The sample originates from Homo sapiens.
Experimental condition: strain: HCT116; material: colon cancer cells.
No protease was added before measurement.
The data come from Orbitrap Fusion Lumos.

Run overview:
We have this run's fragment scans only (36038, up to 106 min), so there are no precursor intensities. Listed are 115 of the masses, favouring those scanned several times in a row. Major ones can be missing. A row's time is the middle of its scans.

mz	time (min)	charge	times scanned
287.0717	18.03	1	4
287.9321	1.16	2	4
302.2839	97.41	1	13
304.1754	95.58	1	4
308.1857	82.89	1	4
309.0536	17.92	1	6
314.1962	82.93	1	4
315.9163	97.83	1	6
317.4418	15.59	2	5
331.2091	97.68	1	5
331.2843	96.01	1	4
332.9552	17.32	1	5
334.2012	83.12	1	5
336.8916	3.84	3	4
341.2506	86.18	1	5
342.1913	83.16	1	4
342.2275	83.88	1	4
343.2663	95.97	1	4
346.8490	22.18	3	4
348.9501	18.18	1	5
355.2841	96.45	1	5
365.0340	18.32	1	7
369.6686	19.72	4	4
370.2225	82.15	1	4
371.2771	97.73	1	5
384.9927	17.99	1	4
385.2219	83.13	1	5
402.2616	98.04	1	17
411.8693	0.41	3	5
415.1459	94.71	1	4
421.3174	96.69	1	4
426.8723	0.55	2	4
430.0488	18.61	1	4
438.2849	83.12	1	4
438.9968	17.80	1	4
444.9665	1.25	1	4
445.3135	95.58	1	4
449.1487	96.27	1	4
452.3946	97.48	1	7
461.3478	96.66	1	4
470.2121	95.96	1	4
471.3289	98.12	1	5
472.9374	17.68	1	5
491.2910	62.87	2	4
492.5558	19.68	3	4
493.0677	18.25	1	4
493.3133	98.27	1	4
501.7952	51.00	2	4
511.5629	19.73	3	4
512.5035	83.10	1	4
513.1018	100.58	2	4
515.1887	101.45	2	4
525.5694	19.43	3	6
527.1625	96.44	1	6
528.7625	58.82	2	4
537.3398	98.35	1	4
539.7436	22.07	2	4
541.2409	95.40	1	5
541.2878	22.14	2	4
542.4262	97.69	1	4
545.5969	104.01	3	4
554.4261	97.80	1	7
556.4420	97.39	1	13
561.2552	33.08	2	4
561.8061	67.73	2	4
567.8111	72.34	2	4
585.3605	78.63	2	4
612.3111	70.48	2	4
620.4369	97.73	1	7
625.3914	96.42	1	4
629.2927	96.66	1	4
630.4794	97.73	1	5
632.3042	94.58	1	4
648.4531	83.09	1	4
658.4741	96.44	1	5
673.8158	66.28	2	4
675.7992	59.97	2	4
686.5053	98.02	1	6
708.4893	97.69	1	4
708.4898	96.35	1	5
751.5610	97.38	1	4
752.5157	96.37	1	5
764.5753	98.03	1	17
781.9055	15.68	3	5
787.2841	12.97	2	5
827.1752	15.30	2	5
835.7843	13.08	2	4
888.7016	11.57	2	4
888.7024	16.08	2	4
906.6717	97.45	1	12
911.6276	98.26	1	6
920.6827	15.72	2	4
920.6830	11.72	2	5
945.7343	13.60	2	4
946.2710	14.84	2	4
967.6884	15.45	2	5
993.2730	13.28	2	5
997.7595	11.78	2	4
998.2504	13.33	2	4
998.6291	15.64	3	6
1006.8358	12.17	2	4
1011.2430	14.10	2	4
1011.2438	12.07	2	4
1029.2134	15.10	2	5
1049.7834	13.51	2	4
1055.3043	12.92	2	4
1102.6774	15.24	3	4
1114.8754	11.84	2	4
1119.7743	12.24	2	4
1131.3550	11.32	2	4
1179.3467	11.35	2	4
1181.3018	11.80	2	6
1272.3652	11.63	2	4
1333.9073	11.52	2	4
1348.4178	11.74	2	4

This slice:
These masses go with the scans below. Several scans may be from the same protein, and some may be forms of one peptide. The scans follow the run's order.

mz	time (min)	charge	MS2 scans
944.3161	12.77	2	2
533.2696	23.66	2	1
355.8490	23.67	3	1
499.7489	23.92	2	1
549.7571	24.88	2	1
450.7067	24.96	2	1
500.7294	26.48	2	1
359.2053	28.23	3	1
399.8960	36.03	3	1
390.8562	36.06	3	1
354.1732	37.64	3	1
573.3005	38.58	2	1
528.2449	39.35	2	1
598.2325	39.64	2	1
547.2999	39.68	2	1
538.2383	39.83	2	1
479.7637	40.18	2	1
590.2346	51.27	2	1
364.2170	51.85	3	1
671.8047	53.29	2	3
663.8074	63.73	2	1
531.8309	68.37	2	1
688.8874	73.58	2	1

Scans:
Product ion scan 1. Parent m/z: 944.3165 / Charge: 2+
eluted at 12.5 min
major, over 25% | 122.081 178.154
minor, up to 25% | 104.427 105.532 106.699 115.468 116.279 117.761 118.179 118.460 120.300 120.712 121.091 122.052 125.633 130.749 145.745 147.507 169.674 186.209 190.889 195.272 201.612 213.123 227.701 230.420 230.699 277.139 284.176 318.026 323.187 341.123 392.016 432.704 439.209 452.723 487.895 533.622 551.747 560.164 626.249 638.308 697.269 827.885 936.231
Peak identities: none made
Match: no confident match

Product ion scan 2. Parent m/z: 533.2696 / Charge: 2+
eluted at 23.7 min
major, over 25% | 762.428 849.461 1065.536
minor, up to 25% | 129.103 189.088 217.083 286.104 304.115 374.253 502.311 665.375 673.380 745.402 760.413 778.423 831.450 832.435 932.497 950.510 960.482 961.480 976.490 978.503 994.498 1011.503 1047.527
Peak identities:
189.088 → a2
217.083 → b2
286.104 → b3-H2O
304.115 → b3
374.253 → y3
502.311 → y4
665.375 → y5
673.380 → internal-PYQRK
745.402 → y6-NH3
762.428 → y6
831.450 → y7-H2O
832.435 → y7-NH3
849.461 → y7
961.480 → y8-NH3
976.490 → b8
978.503 → y8
1065.536 → parent
Match: SESPYQRKA
Probability: 99%
Protein: Importin-4 (IPO4, Q8TEX9)

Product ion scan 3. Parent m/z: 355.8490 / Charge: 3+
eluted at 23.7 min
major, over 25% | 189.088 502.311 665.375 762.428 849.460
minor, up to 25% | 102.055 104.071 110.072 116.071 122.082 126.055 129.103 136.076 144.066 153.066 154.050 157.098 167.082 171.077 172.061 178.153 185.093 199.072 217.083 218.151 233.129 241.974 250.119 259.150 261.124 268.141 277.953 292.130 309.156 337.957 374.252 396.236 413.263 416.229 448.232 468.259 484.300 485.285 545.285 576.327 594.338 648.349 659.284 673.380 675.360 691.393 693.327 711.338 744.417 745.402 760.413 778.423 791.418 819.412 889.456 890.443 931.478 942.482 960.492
The same neutral mass as scan 2, at another charge and at about the same time. The peaks in common include scan 2's b2, y3, y4, y5, y6 and y7.
Peak identities:
102.055 → E immonium
136.076 → Y immonium
157.098 → internal-SP-CO
167.082 → internal-SP-H2O
185.093 → internal-SP
189.088 → a2
199.072 → b2-H2O
217.083 → b2
218.151 → y2
233.129 → internal-PY-CO
261.124 → internal-PY
292.130 → internal-YQ
374.252 → y3
413.263 → internal-QRK
416.229 → y7-H2O^2+
448.232 → internal-YQR
484.300 → y4-H2O
485.285 → y4-NH3
502.311 → y4
545.285 → internal-PYQR
576.327 → internal-YQRK
648.349 → y5-NH3
665.375 → y5
673.380 → internal-PYQRK
745.402 → y6-NH3
762.428 → y6
849.460 → y7
960.492 → y8-H2O
Match: SESPYQRKA
Probability: 99%
Protein: Importin-4 (IPO4, Q8TEX9)

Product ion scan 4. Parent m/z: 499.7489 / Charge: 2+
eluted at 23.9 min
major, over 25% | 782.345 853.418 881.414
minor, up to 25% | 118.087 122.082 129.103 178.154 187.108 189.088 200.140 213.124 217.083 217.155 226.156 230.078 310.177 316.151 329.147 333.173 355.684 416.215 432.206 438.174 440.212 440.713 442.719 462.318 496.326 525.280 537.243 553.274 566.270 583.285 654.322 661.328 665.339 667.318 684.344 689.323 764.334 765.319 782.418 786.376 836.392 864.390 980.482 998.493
Peak identities:
118.087 → y1
189.088 → a2
200.140 → internal-KA
217.083 → b2
217.155 → y2
230.078 → internal-ND
329.147 → internal-NDV
416.215 → b4
432.206 → b8-H2O^2+
438.174 → internal-AHND
525.280 → a5
553.274 → b5
583.285 → y5
654.322 → y6
667.318 → b6
764.334 → b7-H2O
765.319 → b7-NH3
782.345 → b7
782.418 → y7
853.418 → a8
864.390 → b8-NH3
881.414 → b8
998.493 → parent
Match: SEKAHNDVV
Probability: 99%
Protein: Poly [ADP-ribose] polymerase tankyrase-2 (TNKS2, Q9H2K2)

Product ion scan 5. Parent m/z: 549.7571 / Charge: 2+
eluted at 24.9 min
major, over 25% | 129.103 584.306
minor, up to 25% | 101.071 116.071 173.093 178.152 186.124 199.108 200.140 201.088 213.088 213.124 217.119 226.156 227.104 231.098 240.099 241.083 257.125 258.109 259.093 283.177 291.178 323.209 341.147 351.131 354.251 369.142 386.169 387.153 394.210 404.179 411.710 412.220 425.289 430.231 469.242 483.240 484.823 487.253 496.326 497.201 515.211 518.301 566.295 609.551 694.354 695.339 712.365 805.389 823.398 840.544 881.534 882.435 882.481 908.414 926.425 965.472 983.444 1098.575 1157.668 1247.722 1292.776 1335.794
Peak identities:
101.071 → Q immonium
116.071 → y1
173.093 → y2
186.124 → internal-GK
231.098 → a2
240.099 → internal-EQ-H2O
241.083 → b2-H2O
257.125 → internal-QQ
258.109 → internal-EQ
259.093 → b2
283.177 → internal-PGK
369.142 → b3-H2O
386.169 → internal-EQQ
387.153 → b3
411.710 → y8-H2O^2+
412.220 → y4-H2O
430.231 → y4
469.242 → y5-H2O
487.253 → y5
497.201 → b4-H2O
515.211 → b4
566.295 → y6-H2O
584.306 → y6
694.354 → y7-H2O
695.339 → y7-NH3
712.365 → y7
823.398 → y8-NH3
908.414 → b8-H2O
926.425 → b8
983.444 → b9
Match: EEQQPGKEGP
Probability: 99%
Protein: Serine incorporator 5 (SERINC5, Q86VE9)

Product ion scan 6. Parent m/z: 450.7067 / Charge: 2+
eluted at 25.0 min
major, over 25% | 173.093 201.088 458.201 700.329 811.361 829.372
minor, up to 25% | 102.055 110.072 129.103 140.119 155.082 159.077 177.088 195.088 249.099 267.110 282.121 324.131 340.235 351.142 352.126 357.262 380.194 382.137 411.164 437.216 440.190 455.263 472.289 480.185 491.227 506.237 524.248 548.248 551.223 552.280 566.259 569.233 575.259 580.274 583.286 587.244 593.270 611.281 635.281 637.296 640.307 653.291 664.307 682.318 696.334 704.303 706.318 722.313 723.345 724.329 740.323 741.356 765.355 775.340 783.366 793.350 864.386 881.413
Peak identities:
102.055 → E immonium
110.072 → H immonium
159.077 → y2-H2O
173.093 → a2
177.088 → y2
195.088 → internal-HG
201.088 → b2
249.099 → internal-EH-H2O
267.110 → internal-EH
282.121 → internal-HGS
324.131 → internal-EHG
380.194 → internal-LEH
411.164 → internal-EHGS
437.216 → internal-LEHG
440.190 → y5-H2O
458.201 → y5
552.280 → a5
569.233 → y6-H2O
580.274 → b5
587.244 → y6
637.296 → b6
682.318 → y7-H2O
696.334 → a7
700.329 → y7
706.318 → b7-H2O
724.329 → b7
783.366 → a8
793.350 → b8-H2O
811.361 → b8
829.372 → y8
Match: AELEHGSSA
Probability: 99%
Protein: Neuronal pentraxin receptor (NPTXR, O95502)

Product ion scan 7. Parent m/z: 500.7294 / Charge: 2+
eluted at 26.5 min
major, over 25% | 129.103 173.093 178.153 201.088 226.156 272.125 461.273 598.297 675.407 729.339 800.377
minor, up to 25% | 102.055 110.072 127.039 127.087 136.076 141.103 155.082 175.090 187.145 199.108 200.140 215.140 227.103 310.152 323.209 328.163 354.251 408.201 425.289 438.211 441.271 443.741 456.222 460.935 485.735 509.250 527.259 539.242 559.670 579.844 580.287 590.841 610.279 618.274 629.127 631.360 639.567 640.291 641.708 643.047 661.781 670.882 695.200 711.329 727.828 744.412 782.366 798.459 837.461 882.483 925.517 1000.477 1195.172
Peak identities:
102.055 → E immonium
110.072 → H immonium
173.093 → a2
201.088 → b2
272.125 → b3
310.152 → y3-H2O
328.163 → y3
408.201 → internal-AAQH
438.211 → y4-H2O
456.222 → y4
509.250 → y5-H2O
527.259 → y5
580.287 → y6-H2O
598.297 → y6
711.329 → y7-H2O
729.339 → y7
782.366 → y8-H2O
800.377 → y8
Match: AEAMAAQHTA
Probability: 99%
Protein: Nuclear mitotic apparatus protein 1 (NUMA1, Q14980)

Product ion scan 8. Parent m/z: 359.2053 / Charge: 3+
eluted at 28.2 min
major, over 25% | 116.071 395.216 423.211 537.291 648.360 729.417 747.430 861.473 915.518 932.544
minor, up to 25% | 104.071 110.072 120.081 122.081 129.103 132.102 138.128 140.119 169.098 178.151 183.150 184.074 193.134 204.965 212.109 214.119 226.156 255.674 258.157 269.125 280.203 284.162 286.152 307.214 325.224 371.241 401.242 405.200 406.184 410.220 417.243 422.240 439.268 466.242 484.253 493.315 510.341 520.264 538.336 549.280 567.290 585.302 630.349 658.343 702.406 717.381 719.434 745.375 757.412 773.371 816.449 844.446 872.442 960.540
Peak identities:
110.072 → H immonium
116.071 → y1
212.109 → b3^2+
214.119 → internal-VN
226.156 → internal-PK
258.157 → a2
269.125 → b2-NH3
286.152 → b2
325.224 → internal-PKV
395.216 → a3
405.200 → b3-H2O
406.184 → b3-NH3
423.211 → b3
439.268 → internal-PKVN
520.264 → b4
538.336 → internal-PKVNV
630.349 → b5-H2O
648.360 → b5
719.434 → a6
729.417 → b6-H2O
747.430 → b6
844.446 → b7-NH3
861.473 → b7
932.544 → a8
960.540 → b8
Match: REHPKVNVP
Probability: 99%
Protein: Nucleobindin-1 (NUCB1, Q02818)

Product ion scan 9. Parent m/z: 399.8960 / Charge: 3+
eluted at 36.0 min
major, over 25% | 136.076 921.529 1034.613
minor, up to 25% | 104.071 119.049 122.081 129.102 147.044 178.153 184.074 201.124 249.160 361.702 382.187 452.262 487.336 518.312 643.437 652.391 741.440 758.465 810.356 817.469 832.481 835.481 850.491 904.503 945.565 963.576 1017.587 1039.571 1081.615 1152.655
Peak identities:
136.076 → Y immonium
201.124 → y2-NH3
249.160 → a2
452.262 → y7-H2O^2+
487.336 → y4
643.437 → y5
741.440 → y6-NH3
758.465 → y6
904.503 → y7-NH3
921.529 → y7
1017.587 → y8-NH3
1034.613 → y8
Match: YLYDRIRKA
Probability: 99%
Protein: SEC23-interacting protein (SEC23IP, Q9Y6Y8)

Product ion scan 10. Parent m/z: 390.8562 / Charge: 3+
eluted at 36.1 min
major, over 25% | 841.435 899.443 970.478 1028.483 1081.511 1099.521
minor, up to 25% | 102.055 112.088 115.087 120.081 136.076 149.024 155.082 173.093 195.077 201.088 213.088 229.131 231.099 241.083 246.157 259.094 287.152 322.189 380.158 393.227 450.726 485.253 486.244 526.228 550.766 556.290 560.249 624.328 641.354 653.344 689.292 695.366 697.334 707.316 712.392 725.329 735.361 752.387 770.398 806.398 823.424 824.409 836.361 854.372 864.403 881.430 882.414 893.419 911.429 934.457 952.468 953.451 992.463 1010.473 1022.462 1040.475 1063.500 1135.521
Peak identities:
102.055 → E immonium
112.088 → R-NH3 immonium
120.081 → F immonium
136.076 → Y immonium
173.093 → a2
201.088 → b2
229.131 → y2-NH3
231.099 → internal-EE-CO
241.083 → internal-EE-H2O
246.157 → y2
259.094 → internal-EE
393.227 → y3
556.290 → y4
695.366 → y5-NH3
712.392 → y5
823.424 → y6-H2O
824.409 → y6-NH3
841.435 → y6
952.468 → y7-H2O
953.451 → y7-NH3
970.478 → y7
1063.500 → b8-H2O
1081.511 → b8
1099.521 → y8
Match: AEEERYFRA
Probability: 99%
Protein: ATPase inhibitor, mitochondrial (ATP5IF1, Q9UII2)

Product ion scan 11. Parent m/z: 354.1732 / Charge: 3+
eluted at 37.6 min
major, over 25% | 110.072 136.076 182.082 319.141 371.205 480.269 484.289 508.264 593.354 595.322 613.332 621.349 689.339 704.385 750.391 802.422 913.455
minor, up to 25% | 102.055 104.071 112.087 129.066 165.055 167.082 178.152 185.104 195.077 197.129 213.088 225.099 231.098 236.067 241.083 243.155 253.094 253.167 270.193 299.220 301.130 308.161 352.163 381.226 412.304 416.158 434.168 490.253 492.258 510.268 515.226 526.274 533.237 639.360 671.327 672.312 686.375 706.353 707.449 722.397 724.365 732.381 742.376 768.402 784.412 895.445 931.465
Peak identities:
102.055 → a1
110.072 → H immonium
112.087 → R-NH3 immonium
136.076 → Y immonium
182.082 → y1
225.099 → internal-DH-CO
231.098 → a2
241.083 → b2-H2O
253.094 → internal-DH
270.193 → internal-LR
301.130 → y2-H2O
319.141 → y2
352.163 → internal-VDH
371.205 → internal-RVD
416.158 → y3-H2O
434.168 → y3
484.289 → internal-LRVD
508.264 → internal-RVDH
510.268 → b4-H2O
515.226 → y4-H2O
533.237 → y4
671.327 → y5-H2O
672.312 → y5-NH3
689.339 → y5
724.365 → b6-H2O
742.376 → b6
784.412 → y6-H2O
802.422 → y6
913.455 → y7-H2O
931.465 → y7
Match: EELRVDHY
Probability: 99%
Protein: Protein DBF4 homolog A (DBF4, Q9UBU7)

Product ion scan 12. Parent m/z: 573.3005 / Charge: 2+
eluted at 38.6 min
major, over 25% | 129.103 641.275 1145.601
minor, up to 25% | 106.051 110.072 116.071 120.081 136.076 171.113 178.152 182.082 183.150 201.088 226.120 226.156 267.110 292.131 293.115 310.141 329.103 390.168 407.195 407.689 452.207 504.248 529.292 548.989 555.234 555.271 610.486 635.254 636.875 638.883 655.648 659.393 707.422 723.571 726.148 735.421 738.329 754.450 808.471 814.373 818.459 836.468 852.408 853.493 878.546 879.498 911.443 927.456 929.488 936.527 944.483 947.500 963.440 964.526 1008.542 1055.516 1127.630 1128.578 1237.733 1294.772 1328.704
Peak identities:
110.072 → H immonium
136.076 → Y immonium
182.082 → y1
267.110 → b2
292.131 → y2-H2O
293.115 → y2-NH3
310.141 → y2
707.422 → a6
735.421 → b6
808.471 → a7
818.459 → b7-H2O
836.468 → b7
879.498 → y7
936.527 → a8
947.500 → b8-NH3
964.526 → b8
1008.542 → y8
1145.601 → parent
Match: HELKNLTQY
Probability: 99%
Protein: GTP:AMP phosphotransferase AK3, mitochondrial (AK3, Q9UIJ7)

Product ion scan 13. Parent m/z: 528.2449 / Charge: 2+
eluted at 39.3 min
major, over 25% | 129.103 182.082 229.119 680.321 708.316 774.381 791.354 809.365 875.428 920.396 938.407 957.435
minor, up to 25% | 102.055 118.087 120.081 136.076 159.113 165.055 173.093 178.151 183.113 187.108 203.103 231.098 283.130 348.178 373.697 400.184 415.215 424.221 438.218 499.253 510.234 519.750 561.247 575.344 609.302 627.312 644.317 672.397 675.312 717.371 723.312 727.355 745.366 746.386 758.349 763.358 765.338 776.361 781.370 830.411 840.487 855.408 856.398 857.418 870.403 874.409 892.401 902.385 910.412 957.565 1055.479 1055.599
Peak identities:
102.055 → E immonium
118.087 → y1
120.081 → F immonium
173.093 → a2
229.119 → y2-H2O
348.178 → y3
561.247 → b5
644.317 → b6-CH4SO
680.321 → a6
708.316 → b6
745.366 → b7-CH4SO
781.370 → a7
791.354 → b7-H2O
809.365 → b7
855.408 → y7
874.409 → b8-CH4SO
910.412 → a8
920.396 → b8-H2O
938.407 → b8
1055.479 → parent
Match: AERM[+15.9949]GFTEV
Probability: 99%
Protein: Double-stranded RNA-specific adenosine deaminase (ADAR, P55265)

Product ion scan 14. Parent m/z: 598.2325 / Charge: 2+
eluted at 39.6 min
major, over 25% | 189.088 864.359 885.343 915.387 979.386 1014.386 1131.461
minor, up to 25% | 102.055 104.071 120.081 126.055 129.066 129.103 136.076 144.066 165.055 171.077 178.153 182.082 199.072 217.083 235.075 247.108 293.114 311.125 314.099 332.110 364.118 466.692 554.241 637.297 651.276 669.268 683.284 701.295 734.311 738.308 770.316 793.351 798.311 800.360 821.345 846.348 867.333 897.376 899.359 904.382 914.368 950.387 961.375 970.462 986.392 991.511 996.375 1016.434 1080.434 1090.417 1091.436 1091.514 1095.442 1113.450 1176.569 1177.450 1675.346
Peak identities:
102.055 → E immonium
136.076 → Y immonium
182.082 → y1
189.088 → a2
199.072 → b2-H2O
217.083 → b2
235.075 → internal-SM[+15.9949]
293.114 → y2-H2O
311.125 → y2
314.099 → b3-H2O
332.110 → b3
364.118 → internal-SM[+15.9949]E
554.241 → internal-YRSM[+15.9949]
637.297 → y5-CH4SO
651.276 → b5
683.284 → y5-H2O
701.295 → y5
738.308 → b6
800.360 → y6-CH4SO
821.345 → b7-CH4SO
846.348 → y6-H2O
864.359 → y6
867.333 → b7-H2O
885.343 → b7
915.387 → y7-CH4SO
950.387 → b8-CH4SO
961.375 → y7-H2O
979.386 → y7
986.392 → a8
996.375 → b8-H2O
1014.386 → b8
1016.434 → y8-CH4SO
1080.434 → y8
Match: DTDYRSM[+15.9949]EY
Probability: 99%
Protein: RNA-binding protein 6 (RBM6, P78332)

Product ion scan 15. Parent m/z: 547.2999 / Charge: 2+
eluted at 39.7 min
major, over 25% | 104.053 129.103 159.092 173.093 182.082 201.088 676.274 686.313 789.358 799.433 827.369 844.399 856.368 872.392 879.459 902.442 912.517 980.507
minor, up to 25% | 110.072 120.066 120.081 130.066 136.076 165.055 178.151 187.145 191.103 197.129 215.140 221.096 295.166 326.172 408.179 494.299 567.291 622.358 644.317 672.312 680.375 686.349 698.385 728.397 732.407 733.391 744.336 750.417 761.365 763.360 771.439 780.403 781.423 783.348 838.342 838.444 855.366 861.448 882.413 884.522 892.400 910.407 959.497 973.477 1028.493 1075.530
Peak identities:
136.076 → Y immonium
182.082 → y1
187.145 → a2
197.129 → b2-H2O
215.140 → b2
295.166 → y2
326.172 → b3-H2O
494.299 → y4
622.358 → y5
728.397 → b6
733.391 → y6-NH3
750.417 → y6
771.439 → a7
781.423 → b7-H2O
799.433 → b7
861.448 → y7-H2O
879.459 → y7
884.522 → a8
912.517 → b8
980.507 → y8
Match: LTEQQKALY
Probability: 99%
Protein: Pogo transposable element with KRAB domain (POGK, Q9P215)
Probably mixed in: AEEKNNWMA, charge 2, m/z 546.74; its peaks: b2 201.088, y2 221.096, b6 686.313, y6 763.360, b7 872.392, y7 892.400

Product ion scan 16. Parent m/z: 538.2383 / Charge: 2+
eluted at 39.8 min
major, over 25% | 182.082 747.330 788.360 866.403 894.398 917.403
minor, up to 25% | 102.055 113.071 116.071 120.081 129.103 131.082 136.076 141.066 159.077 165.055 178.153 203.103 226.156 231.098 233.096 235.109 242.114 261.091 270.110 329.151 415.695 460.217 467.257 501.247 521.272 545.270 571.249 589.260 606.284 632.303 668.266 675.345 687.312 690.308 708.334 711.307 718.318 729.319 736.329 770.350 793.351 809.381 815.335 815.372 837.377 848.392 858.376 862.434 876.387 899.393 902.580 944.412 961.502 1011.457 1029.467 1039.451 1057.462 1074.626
Peak identities:
102.055 → E immonium
120.081 → F immonium
131.082 → a2
136.076 → Y immonium
141.066 → b2-H2O
159.077 → b2
182.082 → y1
203.103 → internal-TE-CO
231.098 → internal-TE
270.110 → b3-H2O
329.151 → y2
460.217 → internal-TRSD
545.270 → b5
632.303 → b6
687.312 → y5
729.319 → b7-H2O
747.330 → b7
770.350 → y6-H2O
788.360 → y6
866.403 → a8
876.387 → b8-H2O
894.398 → b8
899.393 → y7-H2O
917.403 → y7
Match: GTETRSDFY
Probability: 99%
Protein: Prenylcysteine oxidase 1 (PCYOX1, Q9UHG3)

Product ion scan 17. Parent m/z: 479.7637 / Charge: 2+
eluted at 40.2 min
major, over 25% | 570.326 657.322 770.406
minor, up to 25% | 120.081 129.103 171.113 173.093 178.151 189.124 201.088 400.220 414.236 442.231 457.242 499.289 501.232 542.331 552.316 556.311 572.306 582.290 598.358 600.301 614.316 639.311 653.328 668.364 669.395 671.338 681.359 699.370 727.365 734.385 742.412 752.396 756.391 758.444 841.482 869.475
Peak identities:
171.113 → y2-H2O
173.093 → a2
189.124 → y2
201.088 → b2
400.220 → internal-KGDV
501.232 → b5
572.306 → a6
582.290 → b6-H2O
600.301 → b6
639.311 → b7-H2O
657.322 → b7
742.412 → a8
752.396 → b8-H2O
758.444 → y8
770.406 → b8
841.482 → a9
869.475 → b9
Match: AEKGDVGLVA
Probability: 99%
Protein: DNA ligase 1 (LIG1, P18858)

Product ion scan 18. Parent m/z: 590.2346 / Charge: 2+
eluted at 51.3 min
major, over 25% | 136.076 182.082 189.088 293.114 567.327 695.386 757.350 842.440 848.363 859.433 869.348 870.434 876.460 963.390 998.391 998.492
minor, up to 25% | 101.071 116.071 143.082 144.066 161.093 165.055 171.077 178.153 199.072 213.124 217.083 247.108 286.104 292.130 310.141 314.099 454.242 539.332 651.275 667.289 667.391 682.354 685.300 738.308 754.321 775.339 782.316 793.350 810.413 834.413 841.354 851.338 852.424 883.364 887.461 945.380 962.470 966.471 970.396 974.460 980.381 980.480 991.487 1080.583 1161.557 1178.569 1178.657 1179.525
Compared with scan 14, the neutral mass is about 16.00 Da lighter. Shared peaks include scan 14's b2, b5, b6 and y1. Shifted by that mass: scan 14's b7 to 869.348, b8 to 998.391, y5 to 685.300, y6 to 848.363, y7 to 963.390.
Peak identities:
136.076 → Y immonium
182.082 → y1
189.088 → a2
199.072 → b2-H2O
217.083 → b2
293.114 → y2-H2O
314.099 → b3-H2O
651.275 → b5
667.289 → y5-H2O
685.300 → y5
738.308 → b6
841.354 → a7
848.363 → y6
851.338 → b7-H2O
869.348 → b7
945.380 → y7-H2O
963.390 → y7
970.396 → a8
980.381 → b8-H2O
998.391 → b8
Match: DTDYRSMEY
Probability: 99%
Protein: RNA-binding protein 6 (RBM6, P78332)
Probably mixed in: STDPREALQY, charge 2, m/z 590.29; its peaks: y2 310.141, b7 757.350, b8 870.434, y7 876.460, y8 991.487, b9 998.492

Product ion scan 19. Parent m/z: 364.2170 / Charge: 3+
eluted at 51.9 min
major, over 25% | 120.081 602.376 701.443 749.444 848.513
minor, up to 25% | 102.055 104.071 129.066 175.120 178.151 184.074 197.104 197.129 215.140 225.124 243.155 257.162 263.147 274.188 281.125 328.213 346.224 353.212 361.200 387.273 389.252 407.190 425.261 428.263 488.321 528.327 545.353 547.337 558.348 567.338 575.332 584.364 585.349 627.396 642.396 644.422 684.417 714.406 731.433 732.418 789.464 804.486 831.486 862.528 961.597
Peak identities:
102.055 → a1
120.081 → F immonium
215.140 → a2
225.124 → b2-H2O
257.162 → y2-NH3
274.188 → y2
361.200 → internal-FGR
387.273 → y3
428.263 → internal-GRTI
488.321 → y4
627.396 → y5-NH3
644.422 → y5
684.417 → y6-NH3
701.443 → y6
831.486 → y7-NH3
848.513 → y7
961.597 → y8
Match: ELFGRTIRV
Probability: 99%
Protein: Peptidyl-prolyl cis-trans isomerase E (PPIE, Q9UNP9)

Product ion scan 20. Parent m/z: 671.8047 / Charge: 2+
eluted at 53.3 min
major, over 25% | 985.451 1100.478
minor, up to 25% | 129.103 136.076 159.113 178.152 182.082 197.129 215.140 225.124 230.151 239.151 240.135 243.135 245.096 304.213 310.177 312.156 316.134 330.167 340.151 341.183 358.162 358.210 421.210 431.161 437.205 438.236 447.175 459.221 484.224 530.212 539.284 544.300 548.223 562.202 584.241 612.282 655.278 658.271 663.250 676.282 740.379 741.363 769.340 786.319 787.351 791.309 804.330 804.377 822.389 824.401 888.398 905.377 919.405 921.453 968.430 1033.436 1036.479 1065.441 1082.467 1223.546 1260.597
Peak identities:
136.076 → Y immonium
182.082 → y1
215.140 → a2
225.124 → b2-H2O
243.135 → b2
245.096 → internal-PM[+15.9949]
310.177 → y2
316.134 → internal-PM[+15.9949]A
330.167 → a3
340.151 → b3-H2O
358.162 → b3
358.210 → internal-TQK
421.210 → y3-NH3
431.161 → internal-DPM[+15.9949]A
437.205 → b4-H2O
438.236 → y3
447.175 → internal-PM[+15.9949]AM
484.224 → y8-H2O^2+
539.284 → y4
548.223 → internal-PM[+15.9949]AMT
584.241 → b5-H2O
655.278 → b6-H2O
676.282 → internal-PM[+15.9949]AMTQ
741.363 → y6
786.319 → b7-H2O
804.330 → b7
824.401 → y7-CH4SO
888.398 → y7
905.377 → b8
921.453 → y8-CH4SO
968.430 → y8-NH3
985.451 → y8
1033.436 → b9
1036.479 → y9-CH4SO
1082.467 → y9-H2O
1100.478 → y9
Match: ELDPM[+15.9949]AMTQKY
Probability: 99%
Protein: Splicing factor 3B subunit 2 (SF3B2, Q13435)

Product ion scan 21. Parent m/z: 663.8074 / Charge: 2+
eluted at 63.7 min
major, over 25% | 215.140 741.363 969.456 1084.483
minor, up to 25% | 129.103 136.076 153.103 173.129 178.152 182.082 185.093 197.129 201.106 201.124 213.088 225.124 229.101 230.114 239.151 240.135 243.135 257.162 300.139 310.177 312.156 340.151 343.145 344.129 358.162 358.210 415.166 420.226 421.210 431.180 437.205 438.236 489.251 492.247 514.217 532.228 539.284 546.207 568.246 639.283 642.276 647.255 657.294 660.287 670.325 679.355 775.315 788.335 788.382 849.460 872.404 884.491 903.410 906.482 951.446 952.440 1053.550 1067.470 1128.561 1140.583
Relative to scan 20, the neutral mass is about 15.99 Da lighter. Shared peaks include that scan's b2, b3, y1, y2, y3, y4 and y6. Moved by the same mass: scan 20's b7 to 788.335, y7 to 872.404, y8 to 969.456, y9 to 1084.483.
Peak identities:
136.076 → Y immonium
182.082 → y1
185.093 → internal-DP-CO
201.106 → internal-PM-CO
213.088 → internal-DP
215.140 → a2
225.124 → b2-H2O
229.101 → internal-PM
230.114 → internal-TQ
243.135 → b2
257.162 → internal-QK
300.139 → internal-PMA
310.177 → y2
340.151 → b3-H2O
344.129 → internal-DPM
358.162 → b3
358.210 → internal-TQK
415.166 → internal-DPMA
420.226 → y3-H2O
421.210 → y3-NH3
431.180 → internal-PMAM
437.205 → b4-H2O
438.236 → y3
489.251 → internal-MTQK
532.228 → internal-PMAMT
539.284 → y4
568.246 → b5-H2O
639.283 → b6-H2O
657.294 → b6
660.287 → internal-PMAMTQ
670.325 → y5
741.363 → y6
788.335 → b7
872.404 → y7
951.446 → y8-H2O
969.456 → y8
1084.483 → y9
Match: ELDPMAMTQKY
Probability: 99%
Protein: Splicing factor 3B subunit 2 (SF3B2, Q13435)

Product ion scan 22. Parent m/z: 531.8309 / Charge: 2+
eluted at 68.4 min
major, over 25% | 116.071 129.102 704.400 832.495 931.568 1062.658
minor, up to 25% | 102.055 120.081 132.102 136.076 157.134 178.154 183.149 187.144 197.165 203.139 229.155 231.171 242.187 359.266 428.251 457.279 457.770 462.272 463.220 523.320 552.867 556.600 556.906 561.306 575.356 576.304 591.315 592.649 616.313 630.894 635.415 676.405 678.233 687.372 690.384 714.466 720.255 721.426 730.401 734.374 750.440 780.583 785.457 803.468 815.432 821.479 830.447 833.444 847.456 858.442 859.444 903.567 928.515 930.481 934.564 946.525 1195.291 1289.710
Peak identities:
132.102 → y1
136.076 → Y immonium
231.171 → y2
242.187 → b2
359.266 → y3
428.251 → b4
457.279 → b8-H2O^2+
457.770 → b8-NH3^2+
463.220 → internal-LADY
523.320 → parent-NH3^2+
591.315 → b5
635.415 → y5
676.405 → a6
687.372 → b6-NH3
704.400 → b6
750.440 → y6
803.468 → y7-H2O
821.479 → y7
832.495 → b7
903.567 → a8
931.568 → b8
934.564 → y8
1062.658 → parent
Match: KLADYLKVL
Probability: 99%
Protein: RUN and FYVE domain-containing protein 1 (RUFY1, Q96T51)

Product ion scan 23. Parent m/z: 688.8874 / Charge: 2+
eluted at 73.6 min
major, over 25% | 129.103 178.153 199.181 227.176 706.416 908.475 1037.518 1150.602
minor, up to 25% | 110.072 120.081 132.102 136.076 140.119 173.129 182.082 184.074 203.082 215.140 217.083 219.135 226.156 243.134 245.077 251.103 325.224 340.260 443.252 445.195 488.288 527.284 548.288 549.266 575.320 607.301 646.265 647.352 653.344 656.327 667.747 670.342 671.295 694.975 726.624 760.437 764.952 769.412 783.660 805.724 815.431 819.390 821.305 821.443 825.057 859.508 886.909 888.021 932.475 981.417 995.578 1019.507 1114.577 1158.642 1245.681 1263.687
Peak identities:
132.102 → y1
136.076 → Y immonium
199.181 → a2
215.140 → internal-LE-CO
217.083 → internal-ES
219.135 → y2
226.156 → internal-PK
227.176 → b2
243.134 → internal-LE
251.103 → internal-YS
325.224 → internal-PKV
340.260 → b3
443.252 → internal-LLES
445.195 → internal-LESD
488.288 → internal-PKVY
575.320 → internal-PKVYS
706.416 → y6
821.443 → y7
908.475 → y8
995.578 → b9
1019.507 → y9-H2O
1037.518 → y9
1150.602 → y10
1158.642 → b10
1245.681 → b11
1263.687 → y11
Match: LLLESDPKVYSL
Probability: 99%
Protein: SCL-interrupting locus protein (STIL, Q15468)

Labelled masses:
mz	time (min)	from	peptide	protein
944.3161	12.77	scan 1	not assigned	-
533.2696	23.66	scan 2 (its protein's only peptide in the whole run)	SESPYQRKA	IPO4 (rests on one peptide)
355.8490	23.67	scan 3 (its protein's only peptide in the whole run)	SESPYQRKA	IPO4 (rests on one peptide)
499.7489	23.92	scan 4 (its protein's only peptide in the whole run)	SEKAHNDVV	TNKS2 (rests on one peptide)
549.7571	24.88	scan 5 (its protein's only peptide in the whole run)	EEQQPGKEGP	SERINC5 (rests on one peptide)
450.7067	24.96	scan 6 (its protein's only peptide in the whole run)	AELEHGSSA	NPTXR (rests on one peptide)
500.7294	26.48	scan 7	AEAMAAQHTA	NUMA1
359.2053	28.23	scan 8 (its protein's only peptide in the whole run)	REHPKVNVP	NUCB1 (rests on one peptide)
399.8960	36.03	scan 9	YLYDRIRKA	SEC23IP
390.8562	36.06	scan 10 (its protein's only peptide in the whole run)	AEEERYFRA	ATP5IF1 (rests on one peptide)
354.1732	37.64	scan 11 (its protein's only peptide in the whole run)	EELRVDHY	DBF4 (rests on one peptide)
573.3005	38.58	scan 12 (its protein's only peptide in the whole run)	HELKNLTQY	AK3 (rests on one peptide)
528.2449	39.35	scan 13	AERM[+15.9949]GFTEV	ADAR
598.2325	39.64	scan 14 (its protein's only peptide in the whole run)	DTDYRSM[+15.9949]EY	RBM6 (rests on one peptide)
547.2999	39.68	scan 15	LTEQQKALY	POGK
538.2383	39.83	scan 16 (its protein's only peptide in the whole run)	GTETRSDFY	PCYOX1 (rests on one peptide)
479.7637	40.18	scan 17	AEKGDVGLVA	LIG1
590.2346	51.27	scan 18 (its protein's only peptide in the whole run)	DTDYRSMEY	RBM6 (rests on one peptide)
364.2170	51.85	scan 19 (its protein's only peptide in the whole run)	ELFGRTIRV	PPIE (rests on one peptide)
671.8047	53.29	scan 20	ELDPM[+15.9949]AMTQKY	SF3B2
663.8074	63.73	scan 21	ELDPMAMTQKY	SF3B2
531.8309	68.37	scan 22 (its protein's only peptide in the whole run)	KLADYLKVL	RUFY1 (rests on one peptide)
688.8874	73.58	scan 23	LLLESDPKVYSL	STIL